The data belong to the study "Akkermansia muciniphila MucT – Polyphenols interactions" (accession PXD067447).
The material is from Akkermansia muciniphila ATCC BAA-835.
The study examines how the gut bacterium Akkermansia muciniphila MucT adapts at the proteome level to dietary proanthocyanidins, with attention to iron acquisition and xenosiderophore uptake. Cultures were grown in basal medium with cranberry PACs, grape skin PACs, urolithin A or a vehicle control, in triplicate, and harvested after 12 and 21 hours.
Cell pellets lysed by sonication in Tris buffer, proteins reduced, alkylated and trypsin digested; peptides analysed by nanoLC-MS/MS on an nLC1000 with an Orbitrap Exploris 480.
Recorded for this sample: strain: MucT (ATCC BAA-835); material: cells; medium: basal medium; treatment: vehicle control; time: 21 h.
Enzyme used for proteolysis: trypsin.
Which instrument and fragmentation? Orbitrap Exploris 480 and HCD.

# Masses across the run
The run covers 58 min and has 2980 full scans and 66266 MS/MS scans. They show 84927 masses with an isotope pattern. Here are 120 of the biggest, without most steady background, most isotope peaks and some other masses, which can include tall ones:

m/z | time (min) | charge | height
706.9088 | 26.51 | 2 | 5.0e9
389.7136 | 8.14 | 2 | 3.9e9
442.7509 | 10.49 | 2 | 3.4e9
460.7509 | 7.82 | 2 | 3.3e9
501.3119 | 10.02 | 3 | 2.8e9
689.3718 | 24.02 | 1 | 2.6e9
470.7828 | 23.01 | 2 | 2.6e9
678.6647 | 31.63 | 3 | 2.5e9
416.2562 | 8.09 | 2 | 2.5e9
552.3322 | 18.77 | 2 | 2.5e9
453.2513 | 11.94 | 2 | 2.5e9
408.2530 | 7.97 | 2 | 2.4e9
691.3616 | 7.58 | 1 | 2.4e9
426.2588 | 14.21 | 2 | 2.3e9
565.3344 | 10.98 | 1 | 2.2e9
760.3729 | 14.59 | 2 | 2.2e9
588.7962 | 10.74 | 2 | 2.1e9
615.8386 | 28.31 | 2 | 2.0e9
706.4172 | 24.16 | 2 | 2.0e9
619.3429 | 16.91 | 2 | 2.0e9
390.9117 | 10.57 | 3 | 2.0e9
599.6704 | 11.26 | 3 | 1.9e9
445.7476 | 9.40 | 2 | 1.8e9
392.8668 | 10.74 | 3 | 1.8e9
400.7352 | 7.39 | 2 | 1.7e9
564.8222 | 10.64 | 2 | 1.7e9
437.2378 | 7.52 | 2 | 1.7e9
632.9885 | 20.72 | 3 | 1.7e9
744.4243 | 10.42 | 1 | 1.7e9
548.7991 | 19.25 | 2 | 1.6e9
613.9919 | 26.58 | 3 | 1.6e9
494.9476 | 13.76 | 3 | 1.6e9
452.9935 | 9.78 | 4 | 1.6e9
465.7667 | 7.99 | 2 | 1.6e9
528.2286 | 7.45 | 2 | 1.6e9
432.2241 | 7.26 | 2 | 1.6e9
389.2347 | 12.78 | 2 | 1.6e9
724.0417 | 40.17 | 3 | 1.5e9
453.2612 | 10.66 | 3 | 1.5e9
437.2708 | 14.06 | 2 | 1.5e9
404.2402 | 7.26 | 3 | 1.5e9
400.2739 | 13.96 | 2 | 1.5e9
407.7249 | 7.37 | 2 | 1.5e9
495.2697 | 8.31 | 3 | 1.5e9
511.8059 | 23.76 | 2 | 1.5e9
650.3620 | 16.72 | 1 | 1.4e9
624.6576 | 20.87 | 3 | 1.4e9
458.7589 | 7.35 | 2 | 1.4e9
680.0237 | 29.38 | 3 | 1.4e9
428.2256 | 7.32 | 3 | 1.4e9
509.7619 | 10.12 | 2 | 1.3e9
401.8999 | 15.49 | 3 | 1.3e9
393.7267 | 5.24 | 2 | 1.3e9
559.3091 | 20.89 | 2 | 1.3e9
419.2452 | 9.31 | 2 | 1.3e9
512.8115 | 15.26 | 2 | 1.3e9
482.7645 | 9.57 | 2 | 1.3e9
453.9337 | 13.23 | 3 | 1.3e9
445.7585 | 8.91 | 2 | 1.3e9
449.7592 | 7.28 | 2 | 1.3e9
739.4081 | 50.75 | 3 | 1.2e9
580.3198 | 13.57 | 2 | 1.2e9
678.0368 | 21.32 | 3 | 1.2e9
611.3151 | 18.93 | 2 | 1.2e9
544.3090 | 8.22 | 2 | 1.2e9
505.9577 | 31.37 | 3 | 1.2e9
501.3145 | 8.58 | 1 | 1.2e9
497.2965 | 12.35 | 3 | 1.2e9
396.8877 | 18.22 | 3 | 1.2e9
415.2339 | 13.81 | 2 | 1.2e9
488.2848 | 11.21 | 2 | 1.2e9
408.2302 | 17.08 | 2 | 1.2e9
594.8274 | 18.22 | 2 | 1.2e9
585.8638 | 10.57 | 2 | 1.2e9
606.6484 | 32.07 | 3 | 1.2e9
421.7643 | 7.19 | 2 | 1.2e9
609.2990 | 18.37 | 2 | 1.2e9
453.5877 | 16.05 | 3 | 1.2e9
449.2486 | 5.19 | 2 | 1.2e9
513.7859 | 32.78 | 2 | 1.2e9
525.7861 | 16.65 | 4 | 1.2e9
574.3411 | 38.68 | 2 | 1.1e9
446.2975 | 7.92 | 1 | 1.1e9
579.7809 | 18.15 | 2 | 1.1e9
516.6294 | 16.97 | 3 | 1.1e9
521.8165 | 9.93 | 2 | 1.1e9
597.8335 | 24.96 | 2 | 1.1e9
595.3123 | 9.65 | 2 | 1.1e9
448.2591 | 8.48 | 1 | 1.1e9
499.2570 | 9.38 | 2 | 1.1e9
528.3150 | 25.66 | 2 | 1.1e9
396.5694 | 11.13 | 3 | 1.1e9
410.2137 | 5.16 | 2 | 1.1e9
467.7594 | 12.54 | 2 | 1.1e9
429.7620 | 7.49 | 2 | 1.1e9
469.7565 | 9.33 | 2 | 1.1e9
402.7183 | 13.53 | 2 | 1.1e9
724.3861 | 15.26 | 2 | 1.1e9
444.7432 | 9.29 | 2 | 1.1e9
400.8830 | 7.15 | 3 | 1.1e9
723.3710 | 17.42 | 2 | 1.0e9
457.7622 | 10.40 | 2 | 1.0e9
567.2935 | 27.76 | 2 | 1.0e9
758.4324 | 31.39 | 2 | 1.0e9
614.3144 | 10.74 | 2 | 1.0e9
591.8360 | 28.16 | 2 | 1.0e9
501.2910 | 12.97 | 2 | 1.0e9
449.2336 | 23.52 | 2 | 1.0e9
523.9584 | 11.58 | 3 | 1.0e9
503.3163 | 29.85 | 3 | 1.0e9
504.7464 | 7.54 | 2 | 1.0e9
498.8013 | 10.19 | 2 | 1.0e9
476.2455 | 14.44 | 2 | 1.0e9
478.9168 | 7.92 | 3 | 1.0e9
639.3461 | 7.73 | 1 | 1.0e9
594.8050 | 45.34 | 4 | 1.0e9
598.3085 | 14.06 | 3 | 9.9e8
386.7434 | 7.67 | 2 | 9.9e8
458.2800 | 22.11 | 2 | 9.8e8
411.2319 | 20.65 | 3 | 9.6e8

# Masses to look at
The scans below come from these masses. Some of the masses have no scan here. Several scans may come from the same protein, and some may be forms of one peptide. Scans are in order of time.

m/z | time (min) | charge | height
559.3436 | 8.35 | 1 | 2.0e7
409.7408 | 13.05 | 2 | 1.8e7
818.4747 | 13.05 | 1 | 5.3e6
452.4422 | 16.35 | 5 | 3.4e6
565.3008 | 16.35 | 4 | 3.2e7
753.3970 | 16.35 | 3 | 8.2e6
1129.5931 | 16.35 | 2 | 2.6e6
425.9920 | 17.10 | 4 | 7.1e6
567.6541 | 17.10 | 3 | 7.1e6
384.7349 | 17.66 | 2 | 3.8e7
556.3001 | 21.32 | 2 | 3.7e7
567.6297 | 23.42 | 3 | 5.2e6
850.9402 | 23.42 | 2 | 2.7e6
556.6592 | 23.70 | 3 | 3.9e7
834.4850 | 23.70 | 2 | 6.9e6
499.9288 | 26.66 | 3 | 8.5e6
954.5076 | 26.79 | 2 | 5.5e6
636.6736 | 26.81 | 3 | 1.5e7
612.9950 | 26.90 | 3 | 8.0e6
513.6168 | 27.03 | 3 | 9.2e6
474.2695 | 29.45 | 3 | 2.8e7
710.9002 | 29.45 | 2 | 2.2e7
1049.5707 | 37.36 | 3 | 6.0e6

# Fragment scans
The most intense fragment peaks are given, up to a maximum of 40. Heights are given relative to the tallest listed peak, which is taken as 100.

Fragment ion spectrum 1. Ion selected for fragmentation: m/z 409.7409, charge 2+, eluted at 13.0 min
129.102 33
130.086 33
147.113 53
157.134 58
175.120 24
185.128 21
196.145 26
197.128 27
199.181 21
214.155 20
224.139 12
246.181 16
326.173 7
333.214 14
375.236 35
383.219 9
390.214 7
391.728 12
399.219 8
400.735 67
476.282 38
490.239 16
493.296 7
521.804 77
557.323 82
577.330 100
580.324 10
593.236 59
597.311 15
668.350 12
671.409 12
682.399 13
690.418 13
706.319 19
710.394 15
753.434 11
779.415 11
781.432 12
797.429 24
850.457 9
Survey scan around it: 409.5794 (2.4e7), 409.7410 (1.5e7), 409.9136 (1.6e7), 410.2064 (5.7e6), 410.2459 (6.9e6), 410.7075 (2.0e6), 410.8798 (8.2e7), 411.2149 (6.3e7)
Assignment: QLTTSIR [almost certain, 99%]
Protein: Protein kinase domain-containing protein (CXT95_01390, A0AAX0WPH5)
Fragment annotation: 577.330 (y5) | 400.735 (p-H2O++) | 476.282 (y4) | 375.236 (y3) | 175.120 (y1) | 214.155 (a2) | 690.418 (y6) | 224.139 (b2-H2O) | 326.173 (b3-NH3)

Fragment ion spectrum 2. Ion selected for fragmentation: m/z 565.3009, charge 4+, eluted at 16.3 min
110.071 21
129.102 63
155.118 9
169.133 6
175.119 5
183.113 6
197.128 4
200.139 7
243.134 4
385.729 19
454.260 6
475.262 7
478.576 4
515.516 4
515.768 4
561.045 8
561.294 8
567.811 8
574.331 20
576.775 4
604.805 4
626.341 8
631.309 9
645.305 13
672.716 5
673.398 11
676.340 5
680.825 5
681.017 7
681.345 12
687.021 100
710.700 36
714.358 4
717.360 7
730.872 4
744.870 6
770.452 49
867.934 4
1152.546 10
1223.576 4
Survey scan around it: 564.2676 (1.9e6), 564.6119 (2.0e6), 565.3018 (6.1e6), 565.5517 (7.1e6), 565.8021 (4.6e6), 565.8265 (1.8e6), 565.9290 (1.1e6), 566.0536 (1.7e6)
Assignment: KAPARPGFPQGEDHPVVNVSR [almost certain, 99%]
Protein: Protein kinase domain-containing protein (CXT95_01390, A0AAX0WPH5)
Fragment annotation: 687.021 (y19+++) | 770.452 (y7) | 710.700 (y20+++) | 110.071 (H immonium) | 574.331 (y5) | 385.729 (y7++) | 673.398 (y6) | 561.045 (p-NH3++++) | 561.294 (p-NH3++++ isotope) | 626.341 (internal PARPGF) | 200.139 (b2) | 475.262 (y4) | 717.360 (y13++) | 183.113 (b2-NH3) | 169.133 (internal PV-CO) | 744.870 (b14++) | 454.260 (y8++) | 175.119 (y1) | 676.340 (b13++) | 515.768 (y19++++ isotope) | 197.128 (internal PV) | 604.805 (y11++) | 478.576 (y13+++) | 867.934 (y16++) | 515.516 (y19++++)

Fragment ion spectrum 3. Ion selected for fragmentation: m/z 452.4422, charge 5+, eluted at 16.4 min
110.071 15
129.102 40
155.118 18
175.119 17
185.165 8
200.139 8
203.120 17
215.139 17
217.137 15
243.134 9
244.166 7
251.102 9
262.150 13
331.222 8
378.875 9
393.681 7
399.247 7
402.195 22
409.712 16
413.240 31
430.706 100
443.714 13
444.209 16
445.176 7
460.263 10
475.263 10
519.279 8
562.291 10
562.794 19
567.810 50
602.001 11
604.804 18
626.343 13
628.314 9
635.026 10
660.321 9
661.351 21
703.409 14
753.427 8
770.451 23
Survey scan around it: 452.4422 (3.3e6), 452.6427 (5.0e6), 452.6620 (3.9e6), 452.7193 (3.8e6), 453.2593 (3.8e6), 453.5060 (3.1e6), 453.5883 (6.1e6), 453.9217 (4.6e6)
Same neutral mass as scan 2, in a different charge state and at about the same time. The peaks in common include that scan's b2, y1, y4, y7 and y11++.
Assignment: KAPARPGFPQGEDHPVVNVSR [highly likely, 90%]
Protein: Protein kinase domain-containing protein (CXT95_01390, A0AAX0WPH5)
Fragment annotation: 413.240 (b8++) | 770.451 (y7) | 604.804 (y11++) | 175.119 (y1) | 110.071 (H immonium) | 626.343 (internal PARPGF) | 262.150 (y2) | 562.291 (b16+++) | 475.263 (y4) | 660.321 (y12-NH3++) | 200.139 (b2) | 753.427 (y7-NH3)

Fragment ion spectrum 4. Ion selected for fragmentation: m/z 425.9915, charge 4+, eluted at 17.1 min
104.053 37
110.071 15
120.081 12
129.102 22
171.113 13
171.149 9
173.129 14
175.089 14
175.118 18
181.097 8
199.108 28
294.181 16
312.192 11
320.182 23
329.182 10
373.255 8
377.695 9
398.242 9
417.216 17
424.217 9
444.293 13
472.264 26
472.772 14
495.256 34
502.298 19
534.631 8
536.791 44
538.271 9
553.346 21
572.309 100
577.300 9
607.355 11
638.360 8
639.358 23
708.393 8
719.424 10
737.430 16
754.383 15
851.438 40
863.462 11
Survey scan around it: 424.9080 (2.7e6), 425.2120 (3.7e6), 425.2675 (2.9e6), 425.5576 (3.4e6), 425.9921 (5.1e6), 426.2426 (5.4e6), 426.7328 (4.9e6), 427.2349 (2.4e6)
Assignment: VVRPTPSIPDHEVVR [almost certain, 99%]
Protein: Protein kinase domain-containing protein (CXT95_01390, A0AAX0WPH5)
Fragment annotation: 851.438 (y7) | 320.182 (y5++) | 639.358 (y5) | 553.346 (b5) | 502.298 (y4) | 175.118 (y1) | 737.430 (b7) | 754.383 (y6) | 110.071 (H immonium) | 719.424 (b7-H2O) | 377.695 (y6++) | 171.149 (a2) | 373.255 (y3) | 534.631 (y14+++)

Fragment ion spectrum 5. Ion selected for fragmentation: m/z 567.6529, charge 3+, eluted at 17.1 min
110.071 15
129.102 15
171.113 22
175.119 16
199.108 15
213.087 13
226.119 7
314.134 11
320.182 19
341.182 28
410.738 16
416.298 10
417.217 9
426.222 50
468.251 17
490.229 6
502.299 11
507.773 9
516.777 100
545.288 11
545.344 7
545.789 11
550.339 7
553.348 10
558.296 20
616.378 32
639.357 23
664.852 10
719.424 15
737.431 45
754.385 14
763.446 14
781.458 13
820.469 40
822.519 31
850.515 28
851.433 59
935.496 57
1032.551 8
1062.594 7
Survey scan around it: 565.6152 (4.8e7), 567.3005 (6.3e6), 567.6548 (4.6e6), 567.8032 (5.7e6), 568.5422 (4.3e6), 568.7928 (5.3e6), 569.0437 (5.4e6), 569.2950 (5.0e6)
Same neutral mass as scan 4, in a different charge state and at about the same time. Shared peaks include scan 4's b5, b7, y1, y4, y5, y5++, y6 and y7.
Assignment: VVRPTPSIPDHEVVR [almost certain, 99%]
Protein: Protein kinase domain-containing protein (CXT95_01390, A0AAX0WPH5)
Fragment annotation: 851.433 (y7) | 426.222 (y7++) | 737.431 (b7) | 822.519 (a8) | 850.515 (b8) | 639.357 (y5) | 320.182 (y5++) | 175.119 (y1) | 719.424 (b7-H2O) | 110.071 (H immonium) | 754.385 (y6) | 502.299 (y4) | 664.852 (b12++) | 553.348 (b5) | 417.217 (y7-H2O++) | 1062.594 (b10)
Further peaks fit a co-eluting peptide: TPDGFAEKIR (2+), giving 199.108 (b2) | 314.134 (b3) | 416.298 (y3) | 545.344 (y4) | 616.378 (y5) | 763.446 (y6) | 820.469 (y7) | 935.496 (y8) | 1032.551 (y9)

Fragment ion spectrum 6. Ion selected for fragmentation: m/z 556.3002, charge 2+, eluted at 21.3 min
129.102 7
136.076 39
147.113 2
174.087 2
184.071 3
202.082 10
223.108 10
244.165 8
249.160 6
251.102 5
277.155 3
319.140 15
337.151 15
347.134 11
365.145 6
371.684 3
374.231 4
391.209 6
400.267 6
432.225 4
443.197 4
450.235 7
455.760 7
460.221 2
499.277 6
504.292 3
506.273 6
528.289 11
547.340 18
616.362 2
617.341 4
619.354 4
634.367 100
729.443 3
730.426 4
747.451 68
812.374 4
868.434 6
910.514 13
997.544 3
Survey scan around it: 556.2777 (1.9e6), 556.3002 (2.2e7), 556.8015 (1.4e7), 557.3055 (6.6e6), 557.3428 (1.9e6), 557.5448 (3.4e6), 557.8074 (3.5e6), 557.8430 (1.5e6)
Assignment: GGSYLSFRPK [almost certain, 99%]
Protein: Protein kinase domain-containing protein (CXT95_01390, A0AAX0WPH5)
Fragment annotation: 634.367 (y5) | 747.451 (y6) | 136.076 (Y immonium) | 547.340 (y4) | 337.151 (a4) | 910.514 (y7) | 347.134 (b4-H2O) | 202.082 (b3) | 223.108 (internal SY-CO) | 244.165 (y2) | 455.760 (y7++) | 129.102 (y1-H2O) | 391.209 (internal SFR) | 499.277 (y8++) | 868.434 (b8) | 249.160 (internal YL-CO) | 400.267 (y3) | 365.145 (b4) | 251.102 (internal SY) | 374.231 (y6++) | 617.341 (y5-NH3) | 730.426 (y6-NH3) | 277.155 (internal YL) | 504.292 (internal LSFR) | 997.544 (y8) | 729.443 (y6-H2O) | 184.071 (b3-H2O) | 174.087 (a3) | 460.221 (b5-H2O) | 616.362 (y5-H2O) | 147.113 (y1)

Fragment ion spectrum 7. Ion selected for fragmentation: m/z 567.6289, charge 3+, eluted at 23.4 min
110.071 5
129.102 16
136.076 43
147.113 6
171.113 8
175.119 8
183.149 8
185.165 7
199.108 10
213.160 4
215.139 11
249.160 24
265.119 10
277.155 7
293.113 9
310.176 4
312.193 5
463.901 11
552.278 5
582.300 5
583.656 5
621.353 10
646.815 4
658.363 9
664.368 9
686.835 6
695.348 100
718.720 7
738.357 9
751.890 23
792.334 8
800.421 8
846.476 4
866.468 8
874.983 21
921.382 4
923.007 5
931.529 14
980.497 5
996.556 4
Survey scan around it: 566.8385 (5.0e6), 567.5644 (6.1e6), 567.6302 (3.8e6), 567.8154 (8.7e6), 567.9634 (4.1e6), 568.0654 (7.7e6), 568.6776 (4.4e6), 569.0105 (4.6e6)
Assignment: TPLPENTRDNALGFR [highly likely, 90%]
Protein: Protein kinase domain-containing protein (CXT95_01390, A0AAX0WPH5)
Fragment annotation: 695.348 (y12++) | 751.890 (y13++) | 463.901 (y12+++) | 199.108 (b2) | 171.113 (a2) | 800.421 (y14++) | 175.119 (y1) | 686.835 (y12-NH3++) | 582.300 (y10++) | 312.193 (b3) | 646.815 (y11++)

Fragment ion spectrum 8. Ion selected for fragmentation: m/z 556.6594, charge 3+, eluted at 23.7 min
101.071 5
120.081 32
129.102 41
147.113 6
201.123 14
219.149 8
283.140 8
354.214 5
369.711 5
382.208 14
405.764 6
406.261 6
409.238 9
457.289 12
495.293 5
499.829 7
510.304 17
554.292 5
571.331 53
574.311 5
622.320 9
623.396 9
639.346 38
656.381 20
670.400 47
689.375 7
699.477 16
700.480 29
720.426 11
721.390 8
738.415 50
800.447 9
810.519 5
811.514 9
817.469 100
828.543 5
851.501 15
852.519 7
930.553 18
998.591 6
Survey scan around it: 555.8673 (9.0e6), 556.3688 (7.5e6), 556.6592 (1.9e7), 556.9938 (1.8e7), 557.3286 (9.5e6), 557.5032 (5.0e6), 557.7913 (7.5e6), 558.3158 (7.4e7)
Assignment: DIKPANVIFVNGRPK [almost certain, 99%]
Protein: Protein kinase domain-containing protein (CXT95_01390, A0AAX0WPH5)
Fragment annotation: 817.469 (y7) | 571.331 (y5) | 738.415 (b7) | 670.400 (y6) | 129.102 (y1-H2O) | 639.346 (b6) | 120.081 (F immonium) | 656.381 (y12++) | 930.553 (y8) | 851.501 (b8) | 201.123 (a2) | 382.208 (internal PANV) | 457.289 (y4) | 720.426 (y13++) | 622.320 (b6-NH3) | 800.447 (y7-NH3) | 409.238 (y7++) | 721.390 (b7-NH3) | 283.140 (internal PAN) | 147.113 (y1) | 495.293 (internal PANVI) | 369.711 (b7++)

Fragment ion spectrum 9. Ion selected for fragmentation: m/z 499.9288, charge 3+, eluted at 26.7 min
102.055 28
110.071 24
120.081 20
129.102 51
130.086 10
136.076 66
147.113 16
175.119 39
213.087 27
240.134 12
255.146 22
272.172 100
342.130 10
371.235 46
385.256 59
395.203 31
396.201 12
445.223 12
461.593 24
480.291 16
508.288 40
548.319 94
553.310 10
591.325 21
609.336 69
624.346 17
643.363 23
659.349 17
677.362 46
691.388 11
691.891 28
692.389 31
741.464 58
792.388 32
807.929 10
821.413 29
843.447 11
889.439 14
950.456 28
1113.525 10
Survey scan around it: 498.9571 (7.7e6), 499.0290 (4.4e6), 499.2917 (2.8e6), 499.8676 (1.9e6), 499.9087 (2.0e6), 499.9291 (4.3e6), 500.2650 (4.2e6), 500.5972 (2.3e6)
Assignment: TGVHITPDEYIPR [almost certain, 99%]
Protein: Protein kinase domain-containing protein (CXT95_01390, A0AAX0WPH5)
Fragment annotation: 272.172 (y2) | 548.319 (y4) | 609.336 (b6) | 136.076 (Y immonium) | 385.256 (y3) | 677.362 (y5) | 508.288 (b5) | 175.119 (y1) | 792.388 (y6) | 395.203 (b4) | 821.413 (b8) | 950.456 (b9) | 102.055 (E immonium) | 213.087 (internal PD) | 110.071 (H immonium) | 255.146 (y2-NH3) | 591.325 (b6-H2O) | 659.349 (y5-H2O) | 480.291 (a5) | 889.439 (y7) | 445.223 (y7++) | 240.134 (b3-H2O) | 342.130 (internal PDE) | 1113.525 (b10)

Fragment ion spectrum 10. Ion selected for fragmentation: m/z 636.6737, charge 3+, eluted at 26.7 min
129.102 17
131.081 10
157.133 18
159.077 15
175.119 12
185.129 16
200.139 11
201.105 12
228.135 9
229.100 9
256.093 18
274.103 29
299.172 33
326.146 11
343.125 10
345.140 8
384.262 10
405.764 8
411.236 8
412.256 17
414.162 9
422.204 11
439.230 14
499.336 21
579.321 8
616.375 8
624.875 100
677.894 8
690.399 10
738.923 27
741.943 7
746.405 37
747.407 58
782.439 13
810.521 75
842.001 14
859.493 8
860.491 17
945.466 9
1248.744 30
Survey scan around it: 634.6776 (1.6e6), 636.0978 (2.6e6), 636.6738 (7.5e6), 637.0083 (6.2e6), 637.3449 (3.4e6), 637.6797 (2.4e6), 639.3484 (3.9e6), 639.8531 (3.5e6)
Assignment: ASDASPMPGGNLPTLPVKR [almost certain, 99%]
Protein: Protein kinase domain-containing protein (CXT95_01390, A0AAX0WPH5)
Fragment annotation: 624.875 (y12++) | 810.521 (y7) | 1248.744 (y12) | 274.103 (b3) | 738.923 (y14++) | 499.336 (y4) | 256.093 (b3-H2O) | 159.077 (b2) | 439.230 (internal PGGNL) | 782.439 (y15++) | 175.119 (y1) | 201.105 (internal PM-CO) | 326.146 (internal PGGN) | 200.139 (internal NL-CO) | 690.399 (y13++) | 131.081 (a2) | 414.162 (b5-H2O) | 228.135 (internal NL) | 229.100 (internal PM) | 405.764 (y7++) | 345.140 (b4)

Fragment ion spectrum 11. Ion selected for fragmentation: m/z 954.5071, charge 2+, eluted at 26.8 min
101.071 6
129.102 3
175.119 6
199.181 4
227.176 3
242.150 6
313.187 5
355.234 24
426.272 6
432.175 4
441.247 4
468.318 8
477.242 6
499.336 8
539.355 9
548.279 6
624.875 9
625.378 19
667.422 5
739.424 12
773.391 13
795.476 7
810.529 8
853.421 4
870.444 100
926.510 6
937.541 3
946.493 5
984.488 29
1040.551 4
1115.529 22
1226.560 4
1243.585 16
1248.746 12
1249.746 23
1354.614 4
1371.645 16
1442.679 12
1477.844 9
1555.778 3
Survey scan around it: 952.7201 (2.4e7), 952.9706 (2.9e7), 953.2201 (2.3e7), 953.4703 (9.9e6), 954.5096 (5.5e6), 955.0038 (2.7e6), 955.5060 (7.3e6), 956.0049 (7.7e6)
The same neutral mass as scan 10, in a different charge state and at about the same time. Recurring here: scan 10's y1, y4, y7, y12 and y12++.
Assignment: ASDASPMPGGNLPTLPVKR [highly likely, 90%]
Protein: Protein kinase domain-containing protein (CXT95_01390, A0AAX0WPH5)
Fragment annotation: 1248.746 (y12) | 624.875 (y12++) | 810.529 (y7) | 499.336 (y4) | 175.119 (y1) | 432.175 (b5)

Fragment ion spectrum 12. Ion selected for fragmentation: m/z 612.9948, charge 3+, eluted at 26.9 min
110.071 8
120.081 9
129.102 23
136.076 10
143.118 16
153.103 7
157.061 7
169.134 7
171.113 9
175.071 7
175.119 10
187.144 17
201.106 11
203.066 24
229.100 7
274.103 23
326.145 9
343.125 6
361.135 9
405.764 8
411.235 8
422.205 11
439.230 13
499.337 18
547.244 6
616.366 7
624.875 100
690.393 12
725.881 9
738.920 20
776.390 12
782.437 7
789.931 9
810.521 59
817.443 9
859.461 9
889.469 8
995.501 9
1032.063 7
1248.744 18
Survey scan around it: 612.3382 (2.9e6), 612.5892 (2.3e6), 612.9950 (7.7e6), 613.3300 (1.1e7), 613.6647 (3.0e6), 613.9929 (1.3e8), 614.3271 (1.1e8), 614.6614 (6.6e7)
Compared with scan 10, the neutral mass is about 71.04 Da lighter. The peaks in common include that scan's y4, y7, y7++, y12, y12++, y13++, y14++ and y15++. Shifted by that mass: scan 10's b3 to 203.066 (b2 here), b4 to 274.103 (b3 here).
Assignment: SDASPMPGGNLPTLPVKR [highly likely, 90%]
Protein: Protein kinase domain-containing protein (CXT95_01390, A0AAX0WPH5)
Fragment annotation: 624.875 (y12++) | 810.521 (y7) | 203.066 (b2) | 274.103 (b3) | 738.920 (y14++) | 1248.744 (y12) | 499.337 (y4) | 439.230 (internal PGGNL) | 690.393 (y13++) | 201.106 (internal PM-CO) | 175.119 (y1) | 326.145 (internal PGGN) | 361.135 (b4) | 405.764 (y7++) | 782.437 (y15++) | 229.100 (internal PM) | 175.071 (a2) | 616.366 (y12-NH3++) | 343.125 (b4-H2O)

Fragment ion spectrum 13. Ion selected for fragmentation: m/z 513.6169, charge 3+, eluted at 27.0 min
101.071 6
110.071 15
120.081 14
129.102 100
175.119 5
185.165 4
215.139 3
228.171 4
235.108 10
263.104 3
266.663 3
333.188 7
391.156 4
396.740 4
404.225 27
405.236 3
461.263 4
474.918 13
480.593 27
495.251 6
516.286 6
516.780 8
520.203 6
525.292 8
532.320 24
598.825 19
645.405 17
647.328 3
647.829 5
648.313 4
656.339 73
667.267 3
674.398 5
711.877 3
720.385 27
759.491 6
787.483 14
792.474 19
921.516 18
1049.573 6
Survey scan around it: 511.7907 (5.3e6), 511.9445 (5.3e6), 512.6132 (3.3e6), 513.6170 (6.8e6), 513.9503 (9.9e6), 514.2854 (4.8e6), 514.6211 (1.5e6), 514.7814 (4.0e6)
Assignment: VKDFQEFLKATGR [almost certain, 99%]
Protein: Protein kinase domain-containing protein (CXT95_01390, A0AAX0WPH5)
Fragment annotation: 656.339 (y11++) | 720.385 (y12++) | 480.593 (y12+++) | 404.225 (y4) | 532.320 (y5) | 598.825 (y10++) | 792.474 (y7) | 921.516 (y8) | 645.405 (y6) | 120.081 (F immonium) | 235.108 (internal DF-CO) | 516.780 (y9-NH3++) | 525.292 (y9++) | 333.188 (y3) | 1049.573 (y9) | 101.071 (Q immonium) | 520.203 (internal DFQE) | 516.286 (y9-H2O++) | 175.119 (y1) | 647.829 (y11-NH3++) | 461.263 (y8++) | 228.171 (b2) | 396.740 (y7++) | 711.877 (y12-NH3++) | 647.328 (y11-H2O++) | 266.663 (y5++) | 263.104 (internal DF)

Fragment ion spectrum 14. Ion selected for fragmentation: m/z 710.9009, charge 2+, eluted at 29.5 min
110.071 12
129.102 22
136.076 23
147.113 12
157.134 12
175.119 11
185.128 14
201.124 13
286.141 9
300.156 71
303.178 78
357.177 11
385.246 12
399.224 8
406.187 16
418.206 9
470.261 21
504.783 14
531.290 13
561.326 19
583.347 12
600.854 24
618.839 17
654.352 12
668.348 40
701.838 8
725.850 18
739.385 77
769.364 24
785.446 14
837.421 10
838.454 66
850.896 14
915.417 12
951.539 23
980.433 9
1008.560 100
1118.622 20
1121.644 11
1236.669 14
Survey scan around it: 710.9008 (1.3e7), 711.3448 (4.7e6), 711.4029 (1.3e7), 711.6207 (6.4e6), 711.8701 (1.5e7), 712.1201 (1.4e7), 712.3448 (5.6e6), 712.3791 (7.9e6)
Assignment: LADIGLVAHLDQR [almost certain, 99%]
Protein: Protein kinase domain-containing protein (CXT95_01390, A0AAX0WPH5)
Fragment annotation: 1008.560 (y9) | 303.178 (y2) | 739.385 (y6) | 300.156 (b3) | 838.454 (y7) | 668.348 (y5) | 951.539 (y8) | 470.261 (b5) | 1118.622 (b11) | 561.326 (y10++) | 618.839 (y11++) | 1236.669 (y11) | 504.783 (y9++) | 185.128 (b2) | 531.290 (y4) | 654.352 (y12++) | 110.071 (H immonium) | 157.134 (a2) | 583.347 (b6) | 357.177 (internal LDQ) | 1121.644 (y10) | 175.119 (y1) | 418.206 (y3) | 286.141 (internal DIG) | 399.224 (internal DIGL)

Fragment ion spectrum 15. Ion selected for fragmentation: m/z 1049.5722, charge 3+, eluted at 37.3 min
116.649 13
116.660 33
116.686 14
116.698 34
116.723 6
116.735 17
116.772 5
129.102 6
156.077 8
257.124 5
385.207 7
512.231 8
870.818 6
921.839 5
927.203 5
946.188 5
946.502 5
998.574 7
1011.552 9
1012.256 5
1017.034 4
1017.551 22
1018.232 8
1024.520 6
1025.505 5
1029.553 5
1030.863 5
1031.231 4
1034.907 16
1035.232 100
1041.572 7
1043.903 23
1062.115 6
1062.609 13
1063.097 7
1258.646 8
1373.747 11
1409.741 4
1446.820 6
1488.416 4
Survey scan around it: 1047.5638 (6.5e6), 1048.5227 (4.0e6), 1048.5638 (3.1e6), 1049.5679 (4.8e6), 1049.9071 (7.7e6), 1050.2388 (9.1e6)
Assignment: TPLPENTRDNALGFRLILSSERPAIPTAP [about even, 60%]
Protein: Protein kinase domain-containing protein (CXT95_01390, A0AAX0WPH5), if the peptide is right
Fragment annotation: 1043.903 (p-NH3+++) | 1062.609 (y20++ isotope) | 1011.552 (b18++) | 385.207 (y4) | 1446.820 (y14-H2O) | 1062.115 (y20++) | 1024.520 (b9) | 946.502 (b17-NH3++) | 1409.741 (y26-NH3++)

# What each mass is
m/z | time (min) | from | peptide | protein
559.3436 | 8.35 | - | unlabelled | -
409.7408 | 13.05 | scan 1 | QLTTSIR | Protein kinase domain-containing protein (A0AAX0WPH5)
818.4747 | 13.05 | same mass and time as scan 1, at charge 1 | QLTTSIR | Protein kinase domain-containing protein (A0AAX0WPH5)
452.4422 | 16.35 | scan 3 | KAPARPGFPQGEDHPVVNVSR | Protein kinase domain-containing protein (A0AAX0WPH5)
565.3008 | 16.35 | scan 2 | KAPARPGFPQGEDHPVVNVSR | Protein kinase domain-containing protein (A0AAX0WPH5)
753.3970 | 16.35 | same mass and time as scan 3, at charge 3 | KAPARPGFPQGEDHPVVNVSR | Protein kinase domain-containing protein (A0AAX0WPH5)
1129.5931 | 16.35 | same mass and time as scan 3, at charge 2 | KAPARPGFPQGEDHPVVNVSR | Protein kinase domain-containing protein (A0AAX0WPH5)
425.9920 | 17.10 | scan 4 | VVRPTPSIPDHEVVR | Protein kinase domain-containing protein (A0AAX0WPH5)
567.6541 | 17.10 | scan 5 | VVRPTPSIPDHEVVR | Protein kinase domain-containing protein (A0AAX0WPH5)
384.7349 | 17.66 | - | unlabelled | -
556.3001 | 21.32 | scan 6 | GGSYLSFRPK | Protein kinase domain-containing protein (A0AAX0WPH5)
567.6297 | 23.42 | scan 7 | TPLPENTRDNALGFR | Protein kinase domain-containing protein (A0AAX0WPH5)
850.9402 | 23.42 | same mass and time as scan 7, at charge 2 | TPLPENTRDNALGFR | Protein kinase domain-containing protein (A0AAX0WPH5)
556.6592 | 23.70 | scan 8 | DIKPANVIFVNGRPK | Protein kinase domain-containing protein (A0AAX0WPH5)
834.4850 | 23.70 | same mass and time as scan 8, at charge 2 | DIKPANVIFVNGRPK | Protein kinase domain-containing protein (A0AAX0WPH5)
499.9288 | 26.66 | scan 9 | TGVHITPDEYIPR | Protein kinase domain-containing protein (A0AAX0WPH5)
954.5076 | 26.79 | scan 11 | ASDASPMPGGNLPTLPVKR | Protein kinase domain-containing protein (A0AAX0WPH5)
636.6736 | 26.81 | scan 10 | ASDASPMPGGNLPTLPVKR | Protein kinase domain-containing protein (A0AAX0WPH5)
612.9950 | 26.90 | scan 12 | SDASPMPGGNLPTLPVKR | Protein kinase domain-containing protein (A0AAX0WPH5)
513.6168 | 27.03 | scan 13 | VKDFQEFLKATGR | Protein kinase domain-containing protein (A0AAX0WPH5)
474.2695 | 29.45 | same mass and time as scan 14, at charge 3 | LADIGLVAHLDQR | Protein kinase domain-containing protein (A0AAX0WPH5)
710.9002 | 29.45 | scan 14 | LADIGLVAHLDQR | Protein kinase domain-containing protein (A0AAX0WPH5)
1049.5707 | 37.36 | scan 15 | TPLPENTRDNALGFRLILSSERPAIPTAP (uncertain) | Protein kinase domain-containing protein (A0AAX0WPH5), if the peptide is right

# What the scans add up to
- Scans 1, 2, 3, 4, 5, 6, 7, 8, 9, 10, 11, 12, 13 and 14: 11 peptides of Protein kinase domain-containing protein (CXT95_01390, A0AAX0WPH5). These scans cover residues 2-35, 120-132, 174-201, 655-688 and 834-865 of its 879 residues. Scan 15 may belong here too.